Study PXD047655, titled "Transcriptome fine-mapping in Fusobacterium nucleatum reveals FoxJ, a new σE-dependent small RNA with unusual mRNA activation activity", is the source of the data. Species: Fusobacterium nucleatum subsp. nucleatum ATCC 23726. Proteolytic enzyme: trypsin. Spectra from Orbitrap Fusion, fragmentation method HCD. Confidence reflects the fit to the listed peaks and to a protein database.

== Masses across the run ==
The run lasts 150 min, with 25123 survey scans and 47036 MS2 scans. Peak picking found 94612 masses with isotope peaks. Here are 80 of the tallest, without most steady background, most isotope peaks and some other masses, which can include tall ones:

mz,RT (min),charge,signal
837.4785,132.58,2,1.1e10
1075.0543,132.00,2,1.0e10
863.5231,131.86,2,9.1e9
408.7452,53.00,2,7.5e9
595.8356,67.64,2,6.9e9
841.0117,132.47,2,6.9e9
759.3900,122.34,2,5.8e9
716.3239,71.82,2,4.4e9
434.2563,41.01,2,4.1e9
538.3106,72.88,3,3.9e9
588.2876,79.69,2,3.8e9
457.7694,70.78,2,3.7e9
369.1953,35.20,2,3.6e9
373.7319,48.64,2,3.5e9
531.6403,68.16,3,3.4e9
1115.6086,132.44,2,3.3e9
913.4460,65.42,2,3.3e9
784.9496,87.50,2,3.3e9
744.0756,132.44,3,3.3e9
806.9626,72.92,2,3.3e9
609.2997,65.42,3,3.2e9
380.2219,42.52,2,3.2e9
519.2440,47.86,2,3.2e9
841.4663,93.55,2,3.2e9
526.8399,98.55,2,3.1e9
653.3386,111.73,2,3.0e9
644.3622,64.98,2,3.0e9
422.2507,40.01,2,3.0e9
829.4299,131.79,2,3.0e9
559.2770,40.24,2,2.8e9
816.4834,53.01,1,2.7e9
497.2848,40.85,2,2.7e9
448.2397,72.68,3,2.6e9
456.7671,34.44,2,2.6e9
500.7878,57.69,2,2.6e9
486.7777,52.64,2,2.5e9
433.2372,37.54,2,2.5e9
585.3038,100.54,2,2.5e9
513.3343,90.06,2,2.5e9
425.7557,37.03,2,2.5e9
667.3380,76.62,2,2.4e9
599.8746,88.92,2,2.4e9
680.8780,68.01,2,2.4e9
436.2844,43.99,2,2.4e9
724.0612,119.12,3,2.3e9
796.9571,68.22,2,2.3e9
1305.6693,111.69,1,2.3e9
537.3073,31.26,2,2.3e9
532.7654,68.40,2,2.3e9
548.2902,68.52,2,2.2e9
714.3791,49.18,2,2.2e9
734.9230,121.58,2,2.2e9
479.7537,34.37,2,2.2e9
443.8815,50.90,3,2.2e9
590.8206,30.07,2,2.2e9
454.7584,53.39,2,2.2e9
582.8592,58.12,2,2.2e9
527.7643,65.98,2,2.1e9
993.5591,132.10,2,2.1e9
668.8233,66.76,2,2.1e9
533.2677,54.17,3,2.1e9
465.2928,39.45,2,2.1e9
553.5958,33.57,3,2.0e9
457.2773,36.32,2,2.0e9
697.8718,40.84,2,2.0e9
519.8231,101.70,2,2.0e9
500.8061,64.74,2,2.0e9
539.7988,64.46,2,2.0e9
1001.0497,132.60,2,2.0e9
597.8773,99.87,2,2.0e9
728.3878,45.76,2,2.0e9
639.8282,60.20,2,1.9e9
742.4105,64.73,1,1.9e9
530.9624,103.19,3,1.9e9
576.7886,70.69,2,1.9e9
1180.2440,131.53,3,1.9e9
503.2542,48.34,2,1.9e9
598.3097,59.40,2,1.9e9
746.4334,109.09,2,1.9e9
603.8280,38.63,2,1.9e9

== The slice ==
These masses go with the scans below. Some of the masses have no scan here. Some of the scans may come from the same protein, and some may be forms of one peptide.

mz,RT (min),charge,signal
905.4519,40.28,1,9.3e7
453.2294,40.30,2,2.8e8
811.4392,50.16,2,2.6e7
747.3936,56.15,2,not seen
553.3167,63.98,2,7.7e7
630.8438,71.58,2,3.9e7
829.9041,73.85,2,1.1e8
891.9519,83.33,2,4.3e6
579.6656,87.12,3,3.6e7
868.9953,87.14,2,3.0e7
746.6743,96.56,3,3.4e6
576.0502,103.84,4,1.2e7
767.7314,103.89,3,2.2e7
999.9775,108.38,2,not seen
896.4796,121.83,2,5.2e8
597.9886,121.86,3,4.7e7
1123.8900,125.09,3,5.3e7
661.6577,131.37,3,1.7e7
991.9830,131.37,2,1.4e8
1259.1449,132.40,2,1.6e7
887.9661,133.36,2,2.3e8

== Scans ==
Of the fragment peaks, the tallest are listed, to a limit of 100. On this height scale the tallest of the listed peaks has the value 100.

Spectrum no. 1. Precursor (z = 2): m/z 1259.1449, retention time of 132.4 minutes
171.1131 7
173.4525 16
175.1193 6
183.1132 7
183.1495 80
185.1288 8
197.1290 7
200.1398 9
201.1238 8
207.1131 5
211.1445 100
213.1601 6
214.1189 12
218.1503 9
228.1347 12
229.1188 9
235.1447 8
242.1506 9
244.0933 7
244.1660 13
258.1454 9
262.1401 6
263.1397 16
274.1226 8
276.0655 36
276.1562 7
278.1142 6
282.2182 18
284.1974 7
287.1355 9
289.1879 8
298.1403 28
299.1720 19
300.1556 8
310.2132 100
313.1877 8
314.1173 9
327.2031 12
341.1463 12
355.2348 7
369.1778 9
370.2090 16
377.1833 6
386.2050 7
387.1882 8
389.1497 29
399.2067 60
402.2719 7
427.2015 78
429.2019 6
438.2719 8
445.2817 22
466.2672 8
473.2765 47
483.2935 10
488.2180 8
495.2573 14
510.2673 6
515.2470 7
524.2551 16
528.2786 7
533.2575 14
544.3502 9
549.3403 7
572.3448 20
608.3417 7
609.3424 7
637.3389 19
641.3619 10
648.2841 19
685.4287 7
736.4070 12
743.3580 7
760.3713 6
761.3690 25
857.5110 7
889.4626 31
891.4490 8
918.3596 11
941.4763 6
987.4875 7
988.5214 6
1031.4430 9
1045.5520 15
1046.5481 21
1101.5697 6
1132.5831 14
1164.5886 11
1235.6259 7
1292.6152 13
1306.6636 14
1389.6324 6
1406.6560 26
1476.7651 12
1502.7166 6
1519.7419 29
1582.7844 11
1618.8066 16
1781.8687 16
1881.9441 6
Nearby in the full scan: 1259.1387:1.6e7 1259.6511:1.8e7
Ions assigned: 276.1562 [y2], 533.2575 [y4], 648.2841 [y5], 761.3690 [y6], 889.4626 [y7], 1045.5520 [y9], 1132.5831 [y10], 1292.6152 [y11], 1406.6560 [y12], 1519.7419 [y13], 760.3713 [y13++], 1618.8066 [y14], 1781.8687 [y15], 891.4490 [y15++], 314.1173 [b3], 427.2015 [b4], 524.2551 [b5], 637.3389 [b6], 736.4070 [b7], 258.1454 [y2-H2O], 386.2050 [y3-H2O], 387.1882 [y3-NH3], 515.2470 [y4-H2O], 743.3580 [y6-H2O], 1389.6324 [y12-NH3], 1502.7166 [y13-NH3], 399.2067 [a4], 609.3424 [a6], 284.1974 [internal-LGI], 310.2132 [internal-PLV], 327.2031 [internal-VLN], 473.2765 [internal-PLVY], 572.3448 [internal-PLVYV], 685.4287 [internal-PLVYVL]
Peptide call: C[+39.9949]LGIPLVYVLNC[+57.0215]SGVKLDEQEK
Confidence: 70%
Other possibilities: anything else 30%
Protein: Glutaconyl-CoA decarboxylase subunit alpha (gcdA, D5RC23), if the peptide is right

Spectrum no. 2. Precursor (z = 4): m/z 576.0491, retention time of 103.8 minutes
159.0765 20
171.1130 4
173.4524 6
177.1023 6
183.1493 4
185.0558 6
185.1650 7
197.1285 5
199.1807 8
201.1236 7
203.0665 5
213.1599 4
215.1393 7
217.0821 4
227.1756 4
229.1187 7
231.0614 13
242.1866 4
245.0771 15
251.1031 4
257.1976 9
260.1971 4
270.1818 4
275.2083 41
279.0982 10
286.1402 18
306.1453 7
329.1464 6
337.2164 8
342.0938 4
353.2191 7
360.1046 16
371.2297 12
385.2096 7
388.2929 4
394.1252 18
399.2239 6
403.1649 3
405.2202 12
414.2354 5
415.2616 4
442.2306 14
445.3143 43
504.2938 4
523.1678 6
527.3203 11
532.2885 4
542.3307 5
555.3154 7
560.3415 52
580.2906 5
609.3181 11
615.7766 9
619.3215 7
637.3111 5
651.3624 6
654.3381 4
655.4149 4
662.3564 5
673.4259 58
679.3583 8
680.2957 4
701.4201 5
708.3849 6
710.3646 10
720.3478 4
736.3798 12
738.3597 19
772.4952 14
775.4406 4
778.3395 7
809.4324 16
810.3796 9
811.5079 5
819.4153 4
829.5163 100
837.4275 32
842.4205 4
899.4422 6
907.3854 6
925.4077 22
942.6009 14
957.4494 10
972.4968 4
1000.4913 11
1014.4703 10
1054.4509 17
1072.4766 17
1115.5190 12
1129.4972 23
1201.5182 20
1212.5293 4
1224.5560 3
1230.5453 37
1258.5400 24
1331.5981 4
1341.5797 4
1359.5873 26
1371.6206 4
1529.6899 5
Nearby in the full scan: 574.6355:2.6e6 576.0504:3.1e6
Ions assigned: 275.2083 [y2], 388.2929 [y3], 445.3143 [y4], 560.3415 [y5], 673.4259 [y6], 337.2164 [y6++], 772.4952 [y7], 829.5163 [y8], 415.2616 [y8++], 942.6009 [y9], 159.0765 [b2], 306.1453 [b3], 609.3181 [b5], 738.3597 [b6], 837.4275 [b7], 1000.4913 [b8], 1115.5190 [b9], 1230.5453 [b10], 615.7766 [b10++], 1359.5873 [b11], 680.2957 [b11++], 1529.6899 [b13], 957.4494 [b17++], 257.1976 [y2-H2O], 542.3307 [y5-H2O], 655.4149 [y6-H2O], 811.5079 [y8-H2O], 527.3203 [y10-H2O++], 720.3478 [b6-H2O], 819.4153 [b7-H2O], 1212.5293 [b10-H2O], 1341.5797 [b11-H2O], 710.3646 [a6], 809.4324 [a7], 972.4968 [a8], 1331.5981 [a11], 171.1130 [internal-IG], 185.1650 [internal-VI-CO], 201.1236 [internal-EV-CO], 203.0665 [internal-DD-CO], 213.1599 [internal-VI], 217.0821 [internal-DE-CO], 229.1187 [internal-EV], 231.0614 [internal-DD], 242.1866 [internal-IK], 245.0771 [internal-DE], 251.1031 [internal-YD-CO], 270.1818 [internal-IGV], 279.0982 [internal-YD], 286.1402 [internal-IDG], 342.0938 [internal-DDE-H2O], 360.1046 [internal-DDE], 385.2096 [internal-GVID], 394.1252 [internal-YDD], 399.2239 [internal-EIGV], 414.2354 [internal-DGIK], 523.1678 [internal-YDDE], 532.2885 [internal-FREV], 580.2906 [internal-FFRE]
Peptide call: TGFFREVYDDEIGVIDGIKK
Confidence: 99%
Protein: Glutaconyl-CoA decarboxylase subunit alpha (gcdA, D5RC23)

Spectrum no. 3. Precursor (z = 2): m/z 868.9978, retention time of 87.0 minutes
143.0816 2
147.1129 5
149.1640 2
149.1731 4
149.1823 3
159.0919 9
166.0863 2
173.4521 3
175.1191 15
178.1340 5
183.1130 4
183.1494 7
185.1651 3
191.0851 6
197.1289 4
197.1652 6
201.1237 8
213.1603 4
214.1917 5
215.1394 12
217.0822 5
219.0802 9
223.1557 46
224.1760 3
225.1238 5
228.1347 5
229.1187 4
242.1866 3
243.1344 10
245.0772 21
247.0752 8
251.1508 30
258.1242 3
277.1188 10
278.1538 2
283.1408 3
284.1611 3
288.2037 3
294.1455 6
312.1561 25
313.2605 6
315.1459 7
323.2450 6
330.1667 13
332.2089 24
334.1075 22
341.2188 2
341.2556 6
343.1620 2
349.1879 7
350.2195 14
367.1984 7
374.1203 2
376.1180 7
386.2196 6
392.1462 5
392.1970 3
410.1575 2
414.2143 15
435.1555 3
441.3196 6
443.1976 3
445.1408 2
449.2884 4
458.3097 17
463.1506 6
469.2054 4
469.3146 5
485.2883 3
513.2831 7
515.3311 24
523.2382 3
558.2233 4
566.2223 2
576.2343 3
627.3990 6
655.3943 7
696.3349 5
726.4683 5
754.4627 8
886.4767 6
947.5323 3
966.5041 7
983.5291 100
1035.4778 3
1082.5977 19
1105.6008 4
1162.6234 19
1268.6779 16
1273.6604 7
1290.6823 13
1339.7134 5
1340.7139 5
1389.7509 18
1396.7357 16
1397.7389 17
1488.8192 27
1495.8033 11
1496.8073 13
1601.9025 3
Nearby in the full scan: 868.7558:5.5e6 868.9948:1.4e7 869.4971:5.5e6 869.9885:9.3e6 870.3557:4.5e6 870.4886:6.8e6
Ions assigned: 175.1191 [y1], 288.2037 [y2], 515.3311 [y4], 886.4767 [y8], 983.5291 [y9], 1082.5977 [y10], 1268.6779 [y11], 1339.7134 [y12], 1396.7357 [y13], 1495.8033 [y14], 242.1866 [b2], 341.2556 [b3], 469.3146 [b5], 655.3943 [b6], 754.4627 [b7], 966.5041 [y9-NH3], 224.1760 [b2-H2O], 323.2450 [b3-H2O], 214.1917 [a2], 313.2605 [a3], 441.3196 [a5], 627.3990 [a6], 726.4683 [a7], 228.1347 [internal-VGA], 283.1408 [internal-PGQ], 315.1459 [internal-GAW], 341.2188 [internal-NLL], 343.1620 [internal-DNL], 414.2143 [internal-VGAW], 469.2054 [internal-PGQAD], 159.0919 [imm(W)], 1340.7139 [y12 13C], 1397.7389 [y13 13C], 1496.8073 [y14 13C]
Peptide call: KIVGAWVPGQADNLLR
Confidence: 99%
Protein: Glutaconyl-CoA decarboxylase subunit alpha (gcdA, D5RC23)

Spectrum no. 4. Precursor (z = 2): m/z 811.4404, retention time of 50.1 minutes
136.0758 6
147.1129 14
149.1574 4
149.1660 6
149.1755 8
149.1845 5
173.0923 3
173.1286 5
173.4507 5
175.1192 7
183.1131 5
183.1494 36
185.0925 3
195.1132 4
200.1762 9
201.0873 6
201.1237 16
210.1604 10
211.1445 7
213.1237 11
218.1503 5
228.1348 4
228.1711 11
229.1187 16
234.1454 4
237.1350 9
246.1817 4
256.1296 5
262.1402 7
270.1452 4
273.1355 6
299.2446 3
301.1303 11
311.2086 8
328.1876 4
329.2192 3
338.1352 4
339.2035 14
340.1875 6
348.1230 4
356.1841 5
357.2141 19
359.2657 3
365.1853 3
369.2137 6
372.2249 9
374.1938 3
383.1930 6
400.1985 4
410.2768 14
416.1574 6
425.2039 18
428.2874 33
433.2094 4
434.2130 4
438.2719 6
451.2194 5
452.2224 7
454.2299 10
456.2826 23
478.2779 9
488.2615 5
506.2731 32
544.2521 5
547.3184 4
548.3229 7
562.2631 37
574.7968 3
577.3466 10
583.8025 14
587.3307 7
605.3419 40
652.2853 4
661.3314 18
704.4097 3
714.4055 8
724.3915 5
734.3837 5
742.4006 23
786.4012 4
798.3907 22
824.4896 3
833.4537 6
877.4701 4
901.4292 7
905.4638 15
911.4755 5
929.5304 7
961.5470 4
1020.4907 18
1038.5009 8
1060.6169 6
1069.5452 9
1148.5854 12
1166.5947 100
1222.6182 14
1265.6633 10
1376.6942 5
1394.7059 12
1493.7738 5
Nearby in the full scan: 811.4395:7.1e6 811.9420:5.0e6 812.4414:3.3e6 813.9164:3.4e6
Ions assigned: 147.1129 [y1], 262.1402 [y2], 425.2039 [y3], 562.2631 [y4], 661.3314 [y5], 798.3907 [y6], 911.4755 [y7], 1069.5452 [y9], 1166.5947 [y10], 583.8025 [y10++], 1265.6633 [y11], 1394.7059 [y12], 1493.7738 [y13], 228.1711 [b2], 357.2141 [b3], 456.2826 [b4], 824.4896 [b8], 961.5470 [b9], 1060.6169 [b10], 544.2521 [y4-H2O], 1148.5854 [y10-H2O], 574.7968 [y10-H2O++], 1376.6942 [y12-H2O], 210.1604 [b2-H2O], 211.1445 [b2-NH3], 339.2035 [b3-H2O], 340.1875 [b3-NH3], 438.2719 [b4-H2O], 200.1762 [a2], 329.2192 [a3], 428.2874 [a4], 201.1237 [internal-VE-CO], 229.1187 [internal-VE], 237.1350 [internal-HV], 256.1296 [internal-PGT], 273.1355 [internal-HY-CO], 301.1303 [internal-HY], 328.1876 [internal-VEV], 369.2137 [internal-PGTI], 374.1938 [internal-HVH], 383.1930 [internal-EVPG], 400.1985 [internal-VHY], 416.1574 [internal-HYD], 506.2731 [internal-PGTIH], 605.3419 [internal-PGTIHV], 136.0758 [imm(Y)]
Peptide call: KVEVPGTIHVHYDK
Confidence: 99%
Protein: Glutaconyl-CoA decarboxylase subunit alpha (gcdA, D5RC23)

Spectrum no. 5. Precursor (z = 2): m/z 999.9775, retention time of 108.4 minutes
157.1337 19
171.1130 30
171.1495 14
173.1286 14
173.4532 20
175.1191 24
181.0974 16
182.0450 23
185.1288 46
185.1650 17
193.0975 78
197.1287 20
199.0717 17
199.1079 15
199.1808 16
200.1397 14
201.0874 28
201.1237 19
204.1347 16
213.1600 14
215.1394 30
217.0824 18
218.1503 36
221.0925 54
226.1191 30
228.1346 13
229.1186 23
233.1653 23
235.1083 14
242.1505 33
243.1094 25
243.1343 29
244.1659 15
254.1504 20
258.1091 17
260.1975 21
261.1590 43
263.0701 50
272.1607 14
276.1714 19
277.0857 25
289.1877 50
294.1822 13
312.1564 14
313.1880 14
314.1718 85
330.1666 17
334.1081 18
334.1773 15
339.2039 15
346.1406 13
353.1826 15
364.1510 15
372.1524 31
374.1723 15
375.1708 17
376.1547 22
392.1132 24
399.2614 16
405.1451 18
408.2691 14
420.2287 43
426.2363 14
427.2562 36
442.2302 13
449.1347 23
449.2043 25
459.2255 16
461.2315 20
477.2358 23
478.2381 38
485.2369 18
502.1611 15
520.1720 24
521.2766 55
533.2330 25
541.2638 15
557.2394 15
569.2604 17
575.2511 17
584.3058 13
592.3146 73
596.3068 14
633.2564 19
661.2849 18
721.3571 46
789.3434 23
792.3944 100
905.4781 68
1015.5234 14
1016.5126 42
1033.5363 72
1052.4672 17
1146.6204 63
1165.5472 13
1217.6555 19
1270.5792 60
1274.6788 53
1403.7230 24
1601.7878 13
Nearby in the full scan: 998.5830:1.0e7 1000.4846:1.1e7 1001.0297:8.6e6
Ions assigned: 218.1503 [y2], 289.1877 [y3], 420.2287 [y4], 521.2766 [y5], 592.3146 [y6], 721.3571 [y7], 792.3944 [y8], 905.4781 [y9], 1033.5363 [y10], 1146.6204 [y11], 1217.6555 [y12], 1274.6788 [y13], 1403.7230 [y14], 221.0925 [b2], 334.1773 [b3], 449.2043 [b4], 200.1397 [y2-H2O], 201.1237 [y2-NH3], 272.1607 [y3-NH3], 1015.5234 [y10-H2O], 1016.5126 [y10-NH3], 1601.7878 [y16-CH4SO], 661.2849 [b6-CH4SO], 789.3434 [b8-CH4SO], 193.0975 [a2], 242.1505 [internal-GAI], 258.1091 [internal-EGA], 313.1880 [internal-AIQ], 314.1718 [internal-IAE], 334.1081 [internal-M[+15.9949]EG], 375.1708 [internal-ATMA], 376.1547 [internal-IDM[+15.9949]], 392.1132 [internal-DM[+15.9949]E], 405.1451 [internal-M[+15.9949]EGA], 442.2302 [internal-QIAE], 449.1347 [internal-DM[+15.9949]EG]
Peptide call: GYIDM[+15.9949]EGAIQIAEATMAAK
Confidence: 99%
Protein: Glutaconyl-CoA decarboxylase subunit alpha (gcdA, D5RC23)

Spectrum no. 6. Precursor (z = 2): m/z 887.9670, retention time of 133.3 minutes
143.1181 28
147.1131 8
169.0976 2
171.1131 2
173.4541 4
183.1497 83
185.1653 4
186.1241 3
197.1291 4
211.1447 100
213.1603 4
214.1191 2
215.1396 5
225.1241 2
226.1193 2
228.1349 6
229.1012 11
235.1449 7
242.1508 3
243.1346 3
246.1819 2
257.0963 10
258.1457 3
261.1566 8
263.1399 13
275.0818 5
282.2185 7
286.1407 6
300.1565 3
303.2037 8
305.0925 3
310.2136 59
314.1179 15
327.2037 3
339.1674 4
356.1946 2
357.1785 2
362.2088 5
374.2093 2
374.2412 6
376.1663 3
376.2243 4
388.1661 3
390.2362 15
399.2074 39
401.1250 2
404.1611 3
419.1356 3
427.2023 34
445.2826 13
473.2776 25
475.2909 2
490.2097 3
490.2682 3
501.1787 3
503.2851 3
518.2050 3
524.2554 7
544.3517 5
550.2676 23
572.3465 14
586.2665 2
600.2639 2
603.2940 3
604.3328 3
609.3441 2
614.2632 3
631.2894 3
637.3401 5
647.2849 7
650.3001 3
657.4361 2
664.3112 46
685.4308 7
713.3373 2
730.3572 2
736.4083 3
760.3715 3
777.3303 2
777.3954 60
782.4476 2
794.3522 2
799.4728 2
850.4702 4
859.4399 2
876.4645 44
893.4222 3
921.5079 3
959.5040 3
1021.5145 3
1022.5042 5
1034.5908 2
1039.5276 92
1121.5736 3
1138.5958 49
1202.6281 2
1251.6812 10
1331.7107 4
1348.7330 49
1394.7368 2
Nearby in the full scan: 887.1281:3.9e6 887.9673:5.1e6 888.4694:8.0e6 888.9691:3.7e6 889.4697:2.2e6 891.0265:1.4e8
Ions assigned: 147.1131 [y1], 246.1819 [y2], 303.2037 [y3], 390.2362 [y4], 550.2676 [y5], 664.3112 [y6], 777.3954 [y7], 876.4645 [y8], 1039.5276 [y9], 1138.5958 [y10], 1251.6812 [y11], 1348.7330 [y12], 257.0963 [b2], 314.1179 [b3], 427.2023 [b4], 524.2554 [b5], 637.3401 [b6], 736.4083 [b7], 647.2849 [y6-NH3], 760.3715 [y7-NH3], 859.4399 [y8-NH3], 1021.5145 [y9-H2O], 1022.5042 [y9-NH3], 1121.5736 [y10-NH3], 1331.7107 [y12-NH3], 229.1012 [a2], 399.2074 [a4], 609.3441 [a6], 143.1181 [internal-LG-CO], 171.1131 [internal-LG], 183.1497 [internal-IP-CO], 185.1653 [internal-LV-CO], 211.1447 [internal-IP], 213.1603 [internal-LV], 228.1349 [internal-LN], 235.1449 [internal-VY-CO], 263.1399 [internal-VY], 275.0818 [internal-NC[+57.0215]], 305.0925 [internal-C[+57.0215]SG], 310.2136 [internal-PLV], 327.2037 [internal-VLN], 362.2088 [internal-VYV], 376.2243 [internal-LVY], 388.1661 [internal-LNC[+57.0215]], 404.1611 [internal-C[+57.0215]SGV], 419.1356 [internal-NC[+57.0215]SG], 473.2776 [internal-PLVY], 475.2909 [internal-LVYV], 490.2682 [internal-YVLN], 572.3465 [internal-PLVYV], 685.4308 [internal-PLVYVL]
Peptide call: C[+39.9949]LGIPLVYVLNC[+57.0215]SGVK
Confidence: 75%
Other possibilities: anything else 25%
Protein: Glutaconyl-CoA decarboxylase subunit alpha (gcdA, D5RC23), if the peptide is right

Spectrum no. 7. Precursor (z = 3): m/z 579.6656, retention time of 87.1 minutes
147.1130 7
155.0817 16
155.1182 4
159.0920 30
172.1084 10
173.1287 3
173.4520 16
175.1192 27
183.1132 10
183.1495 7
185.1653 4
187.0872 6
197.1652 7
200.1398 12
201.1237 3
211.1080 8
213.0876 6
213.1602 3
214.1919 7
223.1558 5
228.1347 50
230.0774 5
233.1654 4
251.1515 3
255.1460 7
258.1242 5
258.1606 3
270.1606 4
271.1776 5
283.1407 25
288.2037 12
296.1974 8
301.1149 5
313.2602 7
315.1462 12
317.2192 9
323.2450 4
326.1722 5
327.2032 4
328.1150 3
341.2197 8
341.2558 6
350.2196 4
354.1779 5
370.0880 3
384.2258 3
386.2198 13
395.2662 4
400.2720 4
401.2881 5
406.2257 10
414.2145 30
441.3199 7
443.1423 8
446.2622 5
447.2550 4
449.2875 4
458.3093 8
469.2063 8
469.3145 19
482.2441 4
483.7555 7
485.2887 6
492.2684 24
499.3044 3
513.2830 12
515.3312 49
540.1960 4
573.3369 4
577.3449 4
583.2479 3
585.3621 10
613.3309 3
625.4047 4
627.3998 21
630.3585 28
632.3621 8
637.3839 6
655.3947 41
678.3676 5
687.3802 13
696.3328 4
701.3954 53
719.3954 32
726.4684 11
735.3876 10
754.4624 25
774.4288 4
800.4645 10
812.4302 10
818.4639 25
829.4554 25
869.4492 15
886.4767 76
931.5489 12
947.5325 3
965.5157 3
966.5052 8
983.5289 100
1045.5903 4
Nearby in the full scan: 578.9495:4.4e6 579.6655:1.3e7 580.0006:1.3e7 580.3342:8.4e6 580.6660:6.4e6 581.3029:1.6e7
Same neutral mass as scan 3, in a different charge state and at about the same time. The peaks in common include scan 3's b5, b6, b7, y1, y2, y4, y8 and y9.
Ions assigned: 175.1192 [y1], 288.2037 [y2], 401.2881 [y3], 515.3312 [y4], 630.3585 [y5], 701.3954 [y6], 829.4554 [y7], 886.4767 [y8], 983.5289 [y9], 492.2684 [y9++], 341.2558 [b3], 469.3145 [b5], 655.3947 [b6], 754.4624 [b7], 271.1776 [y2-NH3], 613.3309 [y5-NH3], 812.4302 [y7-NH3], 406.2257 [y7-H2O++], 869.4492 [y8-NH3], 965.5157 [y9-H2O], 966.5052 [y9-NH3], 483.7555 [y9-NH3++], 323.2450 [b3-H2O], 637.3839 [b6-H2O], 446.2622 [b9-NH3++], 214.1919 [a2], 313.2602 [a3], 441.3199 [a5], 627.3998 [a6], 726.4684 [a7], 155.0817 [internal-PG], 185.1653 [internal-IV-CO], 200.1398 [internal-NL-CO], 213.1602 [internal-IV], 228.1347 [internal-NL], 230.0774 [internal-DN], 258.1242 [internal-AW], 283.1407 [internal-PGQ], 301.1149 [internal-ADN], 315.1462 [internal-GAW], 341.2197 [internal-NLL], 354.1779 [internal-PGQA], 414.2145 [internal-VGAW], 469.2063 [internal-PGQAD], 583.2479 [internal-PGQADN], 159.0920 [imm(W)]
Peptide call: KIVGAWVPGQADNLLR
Confidence: 99%
Protein: Glutaconyl-CoA decarboxylase subunit alpha (gcdA, D5RC23)

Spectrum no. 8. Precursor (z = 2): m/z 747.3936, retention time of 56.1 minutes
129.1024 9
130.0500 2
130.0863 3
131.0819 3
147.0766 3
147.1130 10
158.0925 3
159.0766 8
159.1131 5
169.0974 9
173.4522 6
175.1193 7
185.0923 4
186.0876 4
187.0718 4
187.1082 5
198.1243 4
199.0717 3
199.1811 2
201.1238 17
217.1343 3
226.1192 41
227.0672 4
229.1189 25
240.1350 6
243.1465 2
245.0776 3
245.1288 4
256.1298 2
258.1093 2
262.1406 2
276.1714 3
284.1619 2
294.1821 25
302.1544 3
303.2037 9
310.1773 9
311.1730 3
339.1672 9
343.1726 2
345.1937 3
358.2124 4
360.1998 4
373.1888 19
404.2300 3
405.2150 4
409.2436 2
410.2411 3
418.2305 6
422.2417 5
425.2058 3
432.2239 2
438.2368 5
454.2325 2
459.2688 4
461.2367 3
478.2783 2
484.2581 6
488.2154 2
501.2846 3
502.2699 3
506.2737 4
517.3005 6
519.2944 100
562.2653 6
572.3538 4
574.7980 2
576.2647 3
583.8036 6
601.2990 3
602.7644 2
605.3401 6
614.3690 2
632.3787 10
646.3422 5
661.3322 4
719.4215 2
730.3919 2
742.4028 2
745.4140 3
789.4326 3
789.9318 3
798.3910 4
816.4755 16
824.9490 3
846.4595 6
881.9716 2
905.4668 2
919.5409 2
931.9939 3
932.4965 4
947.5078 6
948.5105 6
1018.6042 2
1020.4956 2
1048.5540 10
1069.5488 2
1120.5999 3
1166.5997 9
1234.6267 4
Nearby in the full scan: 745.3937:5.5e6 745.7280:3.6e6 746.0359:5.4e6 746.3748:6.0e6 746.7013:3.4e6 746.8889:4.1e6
Relative to scan 4, this peptide measures about 128.09 Da lighter. The peaks in common include that scan's y2, y3, y4, y5, y6, y9, y10 and y10++. Shifted by that mass: scan 4's b3 to 229.1189 (b2 here).
Ions assigned: 147.1130 [y1], 262.1406 [y2], 425.2058 [y3], 562.2653 [y4], 661.3322 [y5], 798.3910 [y6], 1069.5488 [y9], 1166.5997 [y10], 583.8036 [y10++], 229.1189 [b2], 129.1024 [y1-H2O], 130.0863 [y1-NH3], 574.7980 [y10-H2O++], 310.1773 [b3-H2O], 201.1238 [a2]
Peptide call: VEVPGTIHVHYDK
Confidence: 99%
Protein: Glutaconyl-CoA decarboxylase subunit alpha (gcdA, D5RC23)

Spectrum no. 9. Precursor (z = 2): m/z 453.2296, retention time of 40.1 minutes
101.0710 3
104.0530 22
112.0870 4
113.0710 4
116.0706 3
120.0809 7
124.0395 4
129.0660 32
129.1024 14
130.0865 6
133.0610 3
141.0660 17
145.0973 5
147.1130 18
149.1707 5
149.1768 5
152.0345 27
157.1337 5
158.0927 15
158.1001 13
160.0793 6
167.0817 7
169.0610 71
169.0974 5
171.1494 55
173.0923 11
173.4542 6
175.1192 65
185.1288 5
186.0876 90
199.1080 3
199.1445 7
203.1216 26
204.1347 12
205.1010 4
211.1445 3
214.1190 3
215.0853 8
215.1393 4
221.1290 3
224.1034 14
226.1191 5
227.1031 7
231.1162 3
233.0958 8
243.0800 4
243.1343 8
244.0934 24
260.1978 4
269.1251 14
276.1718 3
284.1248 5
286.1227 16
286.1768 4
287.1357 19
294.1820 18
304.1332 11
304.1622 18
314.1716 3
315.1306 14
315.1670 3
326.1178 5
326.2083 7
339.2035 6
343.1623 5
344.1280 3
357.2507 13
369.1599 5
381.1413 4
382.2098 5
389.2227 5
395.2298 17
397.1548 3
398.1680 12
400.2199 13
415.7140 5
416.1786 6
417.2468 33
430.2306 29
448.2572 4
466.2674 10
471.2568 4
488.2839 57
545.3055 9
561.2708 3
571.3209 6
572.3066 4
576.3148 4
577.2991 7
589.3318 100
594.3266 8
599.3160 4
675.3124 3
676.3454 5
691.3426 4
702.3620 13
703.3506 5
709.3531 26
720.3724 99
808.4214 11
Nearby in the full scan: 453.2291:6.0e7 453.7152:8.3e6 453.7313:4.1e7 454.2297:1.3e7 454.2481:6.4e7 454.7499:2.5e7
Ions assigned: 175.1192 [y1], 304.1622 [y2], 417.2468 [y3], 488.2839 [y4], 589.3318 [y5], 720.3724 [y6], 186.0876 [b2], 287.1357 [y2-NH3], 400.2199 [y3-NH3], 471.2568 [y4-NH3], 571.3209 [y5-H2O], 572.3066 [y5-NH3], 702.3620 [y6-H2O], 703.3506 [y6-NH3], 415.7140 [y7-H2O++], 169.0610 [b2-NH3], 158.0927 [a2], 145.0973 [internal-TA-CO], 157.1337 [internal-AL-CO], 173.0923 [internal-TA], 185.1288 [internal-AL], 205.1010 [internal-MT-CO], 215.0853 [internal-MT-H2O], 215.1393 [internal-LE-CO], 233.0958 [internal-MT], 243.1343 [internal-LE], 286.1227 [internal-MTA-H2O], 286.1768 [internal-TAL], 304.1332 [internal-MTA], 314.1716 [internal-ALE], 101.0710 [imm(Q)], 104.0530 [imm(M)], 112.0870 [imm(R-NH3)]
Peptide call: GQMTALER
Confidence: 99%
Protein: Glutaconyl-CoA decarboxylase subunit alpha (gcdA, D5RC23)

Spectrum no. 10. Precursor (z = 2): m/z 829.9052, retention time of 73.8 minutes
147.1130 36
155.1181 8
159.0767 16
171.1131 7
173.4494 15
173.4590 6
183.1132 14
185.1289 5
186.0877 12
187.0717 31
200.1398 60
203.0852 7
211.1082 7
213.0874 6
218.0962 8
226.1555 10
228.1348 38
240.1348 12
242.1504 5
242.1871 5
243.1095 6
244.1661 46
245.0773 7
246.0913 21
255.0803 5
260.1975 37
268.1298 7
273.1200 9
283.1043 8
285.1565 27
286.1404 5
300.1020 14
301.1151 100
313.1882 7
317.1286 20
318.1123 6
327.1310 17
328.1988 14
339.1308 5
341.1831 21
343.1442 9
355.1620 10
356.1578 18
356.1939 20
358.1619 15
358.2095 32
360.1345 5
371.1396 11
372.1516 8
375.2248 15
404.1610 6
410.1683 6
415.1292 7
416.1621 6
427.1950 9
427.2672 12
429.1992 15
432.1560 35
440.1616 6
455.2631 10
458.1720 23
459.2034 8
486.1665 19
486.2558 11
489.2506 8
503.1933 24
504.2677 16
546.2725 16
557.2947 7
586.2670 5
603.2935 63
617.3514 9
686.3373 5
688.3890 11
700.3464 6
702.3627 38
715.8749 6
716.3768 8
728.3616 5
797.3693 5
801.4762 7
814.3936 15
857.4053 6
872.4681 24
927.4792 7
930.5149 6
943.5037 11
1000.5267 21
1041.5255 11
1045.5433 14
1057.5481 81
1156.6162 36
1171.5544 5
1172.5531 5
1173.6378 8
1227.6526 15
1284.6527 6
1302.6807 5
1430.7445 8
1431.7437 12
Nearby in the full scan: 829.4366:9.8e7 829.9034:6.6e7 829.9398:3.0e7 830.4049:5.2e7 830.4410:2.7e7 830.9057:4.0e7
Ions assigned: 147.1130 [y1], 244.1661 [y2], 358.2095 [y3], 489.2506 [y4], 546.2725 [y5], 603.2935 [y6], 702.3627 [y7], 872.4681 [y9], 943.5037 [y10], 1000.5267 [y11], 1057.5481 [y12], 1156.6162 [y13], 1227.6526 [y14], 187.0717 [b2], 301.1151 [b3], 432.1560 [b4], 503.1933 [b5], 226.1555 [y2-H2O], 341.1831 [y3-NH3], 586.2670 [y6-NH3], 728.3616 [y16-NH3++], 283.1043 [b3-H2O], 415.1292 [b4-NH3], 486.1665 [b5-NH3], 159.0767 [a2], 273.1200 [a3], 404.1610 [a4], 171.1131 [internal-AV], 186.0877 [internal-AN], 203.0852 [internal-MA], 218.0962 [internal-NM-CO], 242.1504 [internal-AGI], 243.1095 [internal-GGAG], 246.0913 [internal-NM], 317.1286 [internal-ANM], 343.1442 [internal-MNP], 360.1345 [internal-GGMN]
Peptide call: DANMAVGGAGIVGGMNPK
Confidence: 99%
Protein: Glutaconyl-CoA decarboxylase subunit alpha (gcdA, D5RC23)
Looks chimeric with: NLGAEKDELAIEDLK (2+), giving 228.1348 [b2], 260.1975 [y2], 285.1565 [b3], 356.1939 [b4], 375.2248 [y3], 504.2677 [y4], 617.3514 [y5], 688.3890 [y6], 801.4762 [y7], 857.4053 [b8], 930.5149 [y8], 1041.5255 [b10], 1045.5433 [y9], 1173.6378 [y10], 1302.6807 [y11], 1430.7445 [y13]

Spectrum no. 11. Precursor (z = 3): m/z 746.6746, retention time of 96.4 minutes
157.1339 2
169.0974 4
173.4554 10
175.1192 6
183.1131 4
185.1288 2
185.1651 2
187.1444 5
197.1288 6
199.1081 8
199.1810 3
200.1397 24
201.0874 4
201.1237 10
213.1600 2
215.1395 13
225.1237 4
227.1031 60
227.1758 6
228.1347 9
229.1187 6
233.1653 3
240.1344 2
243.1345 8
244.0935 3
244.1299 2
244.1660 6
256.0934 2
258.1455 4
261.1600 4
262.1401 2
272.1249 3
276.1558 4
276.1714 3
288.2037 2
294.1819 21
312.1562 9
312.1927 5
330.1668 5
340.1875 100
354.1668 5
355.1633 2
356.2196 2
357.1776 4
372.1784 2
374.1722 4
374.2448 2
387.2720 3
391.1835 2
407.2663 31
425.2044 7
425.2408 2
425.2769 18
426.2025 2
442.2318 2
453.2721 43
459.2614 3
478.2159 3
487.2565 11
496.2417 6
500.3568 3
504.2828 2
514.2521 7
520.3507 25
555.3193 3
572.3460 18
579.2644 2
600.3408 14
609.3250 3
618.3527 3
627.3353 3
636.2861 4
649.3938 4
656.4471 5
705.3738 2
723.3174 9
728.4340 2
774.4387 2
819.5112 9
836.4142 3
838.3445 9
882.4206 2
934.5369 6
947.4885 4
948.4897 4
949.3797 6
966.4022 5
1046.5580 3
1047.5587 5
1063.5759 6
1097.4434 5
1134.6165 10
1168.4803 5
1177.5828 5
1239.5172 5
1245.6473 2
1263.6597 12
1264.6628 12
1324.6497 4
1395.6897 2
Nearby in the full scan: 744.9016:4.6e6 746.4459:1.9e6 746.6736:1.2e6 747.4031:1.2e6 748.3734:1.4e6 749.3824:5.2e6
Ions assigned: 276.1558 [y2], 391.1835 [y3], 478.2159 [y4], 579.2644 [y5], 636.2861 [y6], 723.3174 [y7], 838.3445 [y8], 966.4022 [y9], 1097.4434 [y10], 1168.4803 [y11], 1239.5172 [y12], 243.1345 [b2], 372.1784 [b3], 514.2521 [b5], 627.3353 [b6], 258.1455 [y2-H2O], 949.3797 [y9-NH3], 225.1237 [b2-H2O], 354.1668 [b3-H2O], 425.2044 [b4-H2O], 496.2417 [b5-H2O], 609.3250 [b6-H2O], 882.4206 [b9-H2O], 215.1395 [a2]
Peptide call: EIEAAIADSVAAMQDSGTSDEK
Confidence: 99%
Protein: Glutaconyl-CoA decarboxylase subunit alpha (gcdA, D5RC23)
Looks chimeric with: NIEAEDYGVIVIR (2+), giving 175.1192 [y1], 228.1347 [b2], 288.2037 [y2], 357.1776 [b3], 387.2720 [y3], 500.3568 [y4], 656.4471 [y6], 819.5112 [y7], 934.5369 [y8], 1063.5759 [y9], 1134.6165 [y10], 1263.6597 [y11]

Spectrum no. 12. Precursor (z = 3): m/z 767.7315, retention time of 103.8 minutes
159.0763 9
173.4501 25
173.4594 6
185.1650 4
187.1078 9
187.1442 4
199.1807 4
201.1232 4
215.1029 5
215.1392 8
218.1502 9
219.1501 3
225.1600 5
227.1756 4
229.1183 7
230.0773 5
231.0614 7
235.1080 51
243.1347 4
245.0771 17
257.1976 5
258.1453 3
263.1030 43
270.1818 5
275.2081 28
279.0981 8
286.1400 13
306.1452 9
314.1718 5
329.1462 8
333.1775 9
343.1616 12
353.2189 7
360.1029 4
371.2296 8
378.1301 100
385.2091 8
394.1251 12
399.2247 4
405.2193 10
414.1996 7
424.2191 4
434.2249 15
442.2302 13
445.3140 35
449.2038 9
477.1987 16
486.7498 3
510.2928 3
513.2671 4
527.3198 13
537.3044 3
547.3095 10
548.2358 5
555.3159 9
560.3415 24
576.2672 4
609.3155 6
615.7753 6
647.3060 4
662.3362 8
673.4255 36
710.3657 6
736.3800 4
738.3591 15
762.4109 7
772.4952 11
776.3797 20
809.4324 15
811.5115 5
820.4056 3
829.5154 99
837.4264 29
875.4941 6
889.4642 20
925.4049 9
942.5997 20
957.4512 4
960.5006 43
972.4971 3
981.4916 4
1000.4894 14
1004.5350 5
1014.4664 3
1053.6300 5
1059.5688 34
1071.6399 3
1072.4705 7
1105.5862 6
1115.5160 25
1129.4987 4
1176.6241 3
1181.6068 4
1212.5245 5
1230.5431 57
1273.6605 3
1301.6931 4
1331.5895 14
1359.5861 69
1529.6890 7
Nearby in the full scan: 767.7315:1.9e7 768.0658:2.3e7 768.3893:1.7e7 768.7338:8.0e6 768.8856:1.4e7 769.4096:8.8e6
The same neutral mass as scan 2, at another charge and at about the same time. The peaks in common include that scan's b17++, y2, y4, y5, y6, y7, y8 and y9.
Ions assigned: 275.2081 [y2], 445.3140 [y4], 560.3415 [y5], 673.4255 [y6], 772.4952 [y7], 829.5154 [y8], 942.5997 [y9], 1071.6399 [y10], 1301.6931 [y12], 159.0763 [b2], 306.1452 [b3], 609.3155 [b5], 738.3591 [b6], 837.4264 [b7], 1000.4894 [b8], 1115.5160 [b9], 1230.5431 [b10], 615.7753 [b10++], 1359.5861 [b11], 1529.6890 [b13], 957.4512 [b17++], 257.1976 [y2-H2O], 811.5115 [y8-H2O], 1053.6300 [y10-H2O], 527.3198 [y10-H2O++], 820.4056 [b7-NH3], 1212.5245 [b10-H2O], 710.3657 [a6], 809.4324 [a7], 972.4971 [a8], 1331.5895 [a11], 201.1232 [internal-EV-CO], 215.1392 [internal-EI-CO], 229.1183 [internal-EV], 231.0614 [internal-DD], 243.1347 [internal-EI], 245.0771 [internal-DE], 270.1818 [internal-IGV], 279.0981 [internal-YD], 286.1400 [internal-IDG], 360.1029 [internal-DDE], 385.2091 [internal-GVID], 394.1251 [internal-YDD], 399.2247 [internal-EIGV]
Peptide call: TGFFREVYDDEIGVIDGIKK
Confidence: 99%
Protein: Glutaconyl-CoA decarboxylase subunit alpha (gcdA, D5RC23)
Looks chimeric with: DFDVVAINDLTDAK (2+), giving 218.1502 [y2], 263.1030 [b2], 333.1775 [y3], 378.1301 [b3], 434.2249 [y4], 477.1987 [b4], 547.3095 [y5], 576.2672 [b5], 647.3060 [b6], 662.3362 [y6], 776.3797 [y7], 889.4642 [y8], 960.5006 [y9], 1059.5688 [y10], 1273.6605 [y12]

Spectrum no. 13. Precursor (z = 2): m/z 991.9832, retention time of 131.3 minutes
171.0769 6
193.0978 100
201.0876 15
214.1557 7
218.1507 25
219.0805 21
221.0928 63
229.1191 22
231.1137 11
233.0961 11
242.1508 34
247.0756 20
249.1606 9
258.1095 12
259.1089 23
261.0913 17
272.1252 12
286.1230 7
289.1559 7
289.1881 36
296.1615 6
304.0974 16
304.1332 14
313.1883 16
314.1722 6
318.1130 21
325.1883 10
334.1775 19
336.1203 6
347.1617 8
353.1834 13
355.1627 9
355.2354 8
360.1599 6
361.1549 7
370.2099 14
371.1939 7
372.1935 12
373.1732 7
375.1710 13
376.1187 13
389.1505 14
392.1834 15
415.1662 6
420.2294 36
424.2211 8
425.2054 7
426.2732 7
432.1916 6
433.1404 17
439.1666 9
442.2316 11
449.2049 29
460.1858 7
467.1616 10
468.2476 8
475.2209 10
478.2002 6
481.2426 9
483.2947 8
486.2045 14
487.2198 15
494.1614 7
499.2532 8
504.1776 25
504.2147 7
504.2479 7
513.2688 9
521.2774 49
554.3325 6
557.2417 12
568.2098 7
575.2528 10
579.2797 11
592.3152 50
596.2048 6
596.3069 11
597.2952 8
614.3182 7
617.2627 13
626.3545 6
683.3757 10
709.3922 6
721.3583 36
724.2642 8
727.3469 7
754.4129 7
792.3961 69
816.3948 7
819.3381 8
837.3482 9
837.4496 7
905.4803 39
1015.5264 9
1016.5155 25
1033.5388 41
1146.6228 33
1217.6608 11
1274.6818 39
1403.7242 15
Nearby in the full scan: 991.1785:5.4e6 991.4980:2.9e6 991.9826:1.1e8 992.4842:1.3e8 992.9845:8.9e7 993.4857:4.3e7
Compared with scan 5, this peptide measures about 15.99 Da lighter. Shared peaks include that scan's y7, y8, y9, y10, y11, y12, y13 and y14.
Ions assigned: 218.1507 [y2], 289.1881 [y3], 420.2294 [y4], 521.2774 [y5], 592.3152 [y6], 721.3583 [y7], 792.3961 [y8], 905.4803 [y9], 1033.5388 [y10], 1146.6228 [y11], 1217.6608 [y12], 1274.6818 [y13], 1403.7242 [y14], 221.0928 [b2], 334.1775 [b3], 449.2049 [b4], 837.3482 [b8], 504.2479 [y5-NH3], 1015.5264 [y10-H2O], 1016.5155 [y10-NH3], 816.3948 [y16-H2O++], 819.3381 [b8-H2O], 193.0978 [a2], 201.0876 [internal-AE], 214.1557 [internal-IQ-CO], 219.0805 [internal-DM-CO], 229.1191 [internal-ID], 233.0961 [internal-TM], 242.1508 [internal-IQ], 247.0756 [internal-DM], 258.1095 [internal-EGA], 261.0913 [internal-ME], 272.1252 [internal-AEA], 286.1230 [internal-ATM-H2O], 296.1615 [internal-IAE-H2O], 304.1332 [internal-ATM], 313.1883 [internal-AIQ], 314.1722 [internal-IAE], 318.1130 [internal-MEG], 355.2354 [internal-IQI], 360.1599 [internal-IDM], 370.2099 [internal-GAIQ], 371.1939 [internal-EGAI], 373.1732 [internal-AEAT], 375.1710 [internal-ATMA], 376.1187 [internal-DME], 389.1505 [internal-MEGA], 392.1834 [internal-YID], 426.2732 [internal-AIQI], 433.1404 [internal-DMEG], 442.2316 [internal-QIAE]
Peptide call: GYIDMEGAIQIAEATMAAK
Confidence: 99%
Protein: Glutaconyl-CoA decarboxylase subunit alpha (gcdA, D5RC23)

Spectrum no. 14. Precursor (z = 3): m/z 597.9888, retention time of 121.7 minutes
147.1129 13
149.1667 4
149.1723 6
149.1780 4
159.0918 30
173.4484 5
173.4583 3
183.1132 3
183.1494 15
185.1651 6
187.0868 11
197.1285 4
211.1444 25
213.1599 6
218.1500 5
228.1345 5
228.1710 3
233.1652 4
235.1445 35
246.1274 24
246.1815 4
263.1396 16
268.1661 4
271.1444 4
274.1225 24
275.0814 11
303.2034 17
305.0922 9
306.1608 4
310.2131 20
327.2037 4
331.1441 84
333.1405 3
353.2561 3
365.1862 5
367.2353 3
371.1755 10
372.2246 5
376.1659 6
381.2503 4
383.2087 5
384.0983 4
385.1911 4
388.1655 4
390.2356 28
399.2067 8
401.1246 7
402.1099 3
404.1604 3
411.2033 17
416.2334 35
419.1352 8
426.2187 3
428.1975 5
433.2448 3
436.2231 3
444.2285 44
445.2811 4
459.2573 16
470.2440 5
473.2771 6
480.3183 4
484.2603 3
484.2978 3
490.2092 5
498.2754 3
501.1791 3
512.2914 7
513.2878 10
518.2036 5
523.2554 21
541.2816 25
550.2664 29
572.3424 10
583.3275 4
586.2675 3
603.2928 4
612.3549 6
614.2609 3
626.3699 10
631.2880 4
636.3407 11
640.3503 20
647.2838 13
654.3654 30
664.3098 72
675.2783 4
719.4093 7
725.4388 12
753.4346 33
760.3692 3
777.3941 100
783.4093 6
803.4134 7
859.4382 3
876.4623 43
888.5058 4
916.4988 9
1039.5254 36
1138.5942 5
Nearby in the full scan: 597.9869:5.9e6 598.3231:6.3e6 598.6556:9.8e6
Ions assigned: 147.1129 [y1], 246.1815 [y2], 303.2034 [y3], 390.2356 [y4], 550.2664 [y5], 664.3098 [y6], 777.3941 [y7], 876.4623 [y8], 1039.5254 [y9], 1138.5942 [y10], 274.1225 [b2], 331.1441 [b3], 444.2285 [b4], 541.2816 [b5], 654.3654 [b6], 753.4346 [b7], 916.4988 [b8], 228.1710 [y2-H2O], 372.2246 [y4-H2O], 647.2838 [y6-NH3], 760.3692 [y7-NH3], 859.4382 [y8-NH3], 426.2187 [b4-H2O], 246.1274 [a2], 416.2334 [a4], 513.2878 [a5], 626.3699 [a6], 725.4388 [a7], 888.5058 [a8], 183.1494 [internal-IP-CO], 185.1651 [internal-LV-CO], 211.1444 [internal-IP], 213.1599 [internal-LV], 228.1345 [internal-LN], 235.1445 [internal-VY-CO], 263.1396 [internal-VY], 268.1661 [internal-GIP], 275.0814 [internal-NC[+57.0215]], 305.0922 [internal-C[+57.0215]SG], 310.2131 [internal-PLV], 327.2037 [internal-VLN], 381.2503 [internal-LGIP], 388.1655 [internal-LNC[+57.0215]], 404.1604 [internal-C[+57.0215]SGV], 419.1352 [internal-NC[+57.0215]SG], 473.2771 [internal-PLVY], 572.3424 [internal-PLVYV]
Peptide call: C[+57.0215]LGIPLVYVLNC[+57.0215]SGVK
Confidence: 99%
Protein: Glutaconyl-CoA decarboxylase subunit alpha (gcdA, D5RC23)

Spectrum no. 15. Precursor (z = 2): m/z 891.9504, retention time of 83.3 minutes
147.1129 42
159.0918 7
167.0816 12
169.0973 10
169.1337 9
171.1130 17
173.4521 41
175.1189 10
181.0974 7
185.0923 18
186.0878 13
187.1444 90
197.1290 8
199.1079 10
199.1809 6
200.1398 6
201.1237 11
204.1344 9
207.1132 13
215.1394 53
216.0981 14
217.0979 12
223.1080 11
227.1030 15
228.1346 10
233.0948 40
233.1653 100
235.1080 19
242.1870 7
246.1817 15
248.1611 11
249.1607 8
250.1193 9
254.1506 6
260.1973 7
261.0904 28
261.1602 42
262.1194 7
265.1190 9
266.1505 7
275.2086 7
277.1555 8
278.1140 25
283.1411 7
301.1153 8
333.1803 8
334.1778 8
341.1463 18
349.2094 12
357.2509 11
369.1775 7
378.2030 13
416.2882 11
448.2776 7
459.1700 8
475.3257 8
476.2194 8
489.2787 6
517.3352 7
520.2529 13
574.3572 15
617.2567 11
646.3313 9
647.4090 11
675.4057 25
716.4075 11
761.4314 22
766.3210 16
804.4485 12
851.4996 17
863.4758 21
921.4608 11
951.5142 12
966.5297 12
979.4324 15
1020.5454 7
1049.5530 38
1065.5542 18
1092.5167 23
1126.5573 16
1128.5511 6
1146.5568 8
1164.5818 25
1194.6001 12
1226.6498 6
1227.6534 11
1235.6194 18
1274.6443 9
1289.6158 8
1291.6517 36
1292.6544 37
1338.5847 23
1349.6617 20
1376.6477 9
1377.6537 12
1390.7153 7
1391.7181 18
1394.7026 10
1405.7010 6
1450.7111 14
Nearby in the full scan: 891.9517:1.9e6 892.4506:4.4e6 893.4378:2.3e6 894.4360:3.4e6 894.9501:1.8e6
Ions assigned: 147.1129 [y1], 246.1817 [y2], 416.2882 [y4], 517.3352 [y5], 574.3572 [y6], 675.4057 [y7], 804.4485 [y8], 951.5142 [y9], 1065.5542 [y10], 1194.6001 [y11], 1291.6517 [y12], 646.3313 [y12++], 1405.7010 [y13], 215.1394 [b2], 378.2030 [b3], 197.1290 [b2-H2O], 187.1444 [a2], 216.0981 [internal-GTG], 341.1463 [internal-NPE], 617.2567 [internal-PENFE], 1292.6544 [y12 13C]
Peptide call: TLYNPENFETGTGIVK
Confidence: 99%
Protein: Glutaconyl-CoA decarboxylase subunit alpha (gcdA, D5RC23)

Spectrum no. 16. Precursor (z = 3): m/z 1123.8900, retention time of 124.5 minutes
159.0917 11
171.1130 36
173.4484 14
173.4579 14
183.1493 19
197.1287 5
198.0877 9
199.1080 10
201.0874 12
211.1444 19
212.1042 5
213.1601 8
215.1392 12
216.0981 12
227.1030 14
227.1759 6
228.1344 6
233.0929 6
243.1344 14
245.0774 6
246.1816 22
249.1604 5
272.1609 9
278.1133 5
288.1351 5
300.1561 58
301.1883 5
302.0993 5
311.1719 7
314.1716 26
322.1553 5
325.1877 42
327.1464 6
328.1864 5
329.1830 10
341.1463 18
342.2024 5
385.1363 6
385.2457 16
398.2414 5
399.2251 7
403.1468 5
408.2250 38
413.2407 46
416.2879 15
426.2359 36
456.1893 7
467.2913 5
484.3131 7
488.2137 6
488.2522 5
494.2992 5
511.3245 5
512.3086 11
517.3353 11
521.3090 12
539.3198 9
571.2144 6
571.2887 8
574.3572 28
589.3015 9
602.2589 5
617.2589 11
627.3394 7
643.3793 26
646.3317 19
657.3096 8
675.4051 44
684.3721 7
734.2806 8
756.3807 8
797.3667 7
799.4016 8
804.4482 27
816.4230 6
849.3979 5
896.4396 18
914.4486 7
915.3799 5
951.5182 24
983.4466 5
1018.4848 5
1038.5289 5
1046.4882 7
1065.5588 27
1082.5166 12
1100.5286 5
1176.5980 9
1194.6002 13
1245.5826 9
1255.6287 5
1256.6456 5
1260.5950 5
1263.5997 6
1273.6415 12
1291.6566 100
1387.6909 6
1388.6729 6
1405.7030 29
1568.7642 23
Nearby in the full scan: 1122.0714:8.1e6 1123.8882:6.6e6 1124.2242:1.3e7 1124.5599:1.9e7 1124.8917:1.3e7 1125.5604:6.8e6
Relative to scan 15, the neutral mass is about 1586.76 Da heavier. Shared peaks include that scan's y7, y8, y9, y10, y11, y12, y12++ and y13.
Ions assigned: 246.1816 [y2], 416.2879 [y4], 517.3353 [y5], 574.3572 [y6], 675.4051 [y7], 804.4482 [y8], 951.5182 [y9], 1065.5588 [y10], 1194.6002 [y11], 1291.6566 [y12], 646.3317 [y12++], 1405.7030 [y13], 1568.7642 [y14], 171.1130 [b2], 300.1561 [b3], 413.2407 [b4], 512.3086 [b5], 627.3394 [b6], 756.3807 [b7], 914.4486 [b9], 1100.5286 [b10], 1263.5997 [b11], 1176.5980 [y11-H2O], 1273.6415 [y12-H2O], 1387.6909 [y13-H2O], 1388.6729 [y13-NH3], 494.2992 [b5-H2O], 896.4396 [b9-H2O], 1082.5166 [b10-H2O], 1245.5826 [b11-H2O], 272.1609 [a3], 385.2457 [a4], 484.3131 [a5], 183.1493 [internal-PL-CO], 197.1287 [internal-TL-H2O], 198.0877 [internal-NT-H2O], 199.1080 [internal-PE-CO], 201.0874 [internal-AE], 211.1444 [internal-PL], 212.1042 [internal-NP], 213.1601 [internal-LV], 215.1392 [internal-TL], 216.0981 [internal-NT], 227.1030 [internal-PE], 228.1344 [internal-LN], 243.1344 [internal-EL], 245.0774 [internal-DE], 278.1133 [internal-YN], 288.1351 [internal-TW], 302.0993 [internal-DEG], 311.1719 [internal-LNT-H2O], 314.1716 [internal-AEL], 325.1877 [internal-PLN], 328.1864 [internal-LVD], 329.1830 [internal-LNT], 341.1463 [internal-NPE], 342.2024 [internal-ELV], 403.1468 [internal-DEGT], 426.2359 [internal-PLNT], 488.2137 [internal-PENF], 488.2522 [internal-YPLN], 539.3198 [internal-PLNTL], 617.2589 [internal-PENFE], 159.0917 [imm(W)]
Peptide call: VAELVDEGTWYPLNTLYNPENFETGTGIVK
Confidence: 99%
Protein: Glutaconyl-CoA decarboxylase subunit alpha (gcdA, D5RC23)

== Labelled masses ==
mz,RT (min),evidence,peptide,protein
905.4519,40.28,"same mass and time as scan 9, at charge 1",GQMTALER,gcdA
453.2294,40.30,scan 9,GQMTALER,gcdA
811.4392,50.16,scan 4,KVEVPGTIHVHYDK,gcdA
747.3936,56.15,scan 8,VEVPGTIHVHYDK,gcdA
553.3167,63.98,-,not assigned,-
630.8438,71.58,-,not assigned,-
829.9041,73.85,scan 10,DANMAVGGAGIVGGMNPK,gcdA
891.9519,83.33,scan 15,TLYNPENFETGTGIVK,gcdA
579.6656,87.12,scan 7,KIVGAWVPGQADNLLR,gcdA
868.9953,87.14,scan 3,KIVGAWVPGQADNLLR,gcdA
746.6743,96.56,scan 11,EIEAAIADSVAAMQDSGTSDEK,gcdA
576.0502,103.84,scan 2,TGFFREVYDDEIGVIDGIKK,gcdA
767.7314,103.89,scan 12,TGFFREVYDDEIGVIDGIKK,gcdA
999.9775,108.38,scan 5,GYIDM[+15.9949]EGAIQIAEATMAAK,gcdA
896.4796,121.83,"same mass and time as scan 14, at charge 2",C[+57.0215]LGIPLVYVLNC[+57.0215]SGVK,gcdA
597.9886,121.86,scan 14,C[+57.0215]LGIPLVYVLNC[+57.0215]SGVK,gcdA
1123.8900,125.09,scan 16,VAELVDEGTWYPLNTLYNPENFETGTGIVK,gcdA
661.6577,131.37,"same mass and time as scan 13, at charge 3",GYIDMEGAIQIAEATMAAK,gcdA
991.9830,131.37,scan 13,GYIDMEGAIQIAEATMAAK,gcdA
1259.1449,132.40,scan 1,C[+39.9949]LGIPLVYVLNC[+57.0215]SGVKLDEQEK (uncertain),"gcdA, if the peptide is right"
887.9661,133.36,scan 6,C[+39.9949]LGIPLVYVLNC[+57.0215]SGVK (uncertain),"gcdA, if the peptide is right"

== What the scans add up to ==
- Scans 2, 3, 4, 5, 7, 8, 9, 10, 11, 12, 13, 14, 15 and 16: 11 peptides of Glutaconyl-CoA decarboxylase subunit alpha (gcdA, D5RC23). These scans cover residues 32-53, 58-95, 114-129, 136-151 and 209-279 of its 584 residues. Scans 1 and 6 may belong here too.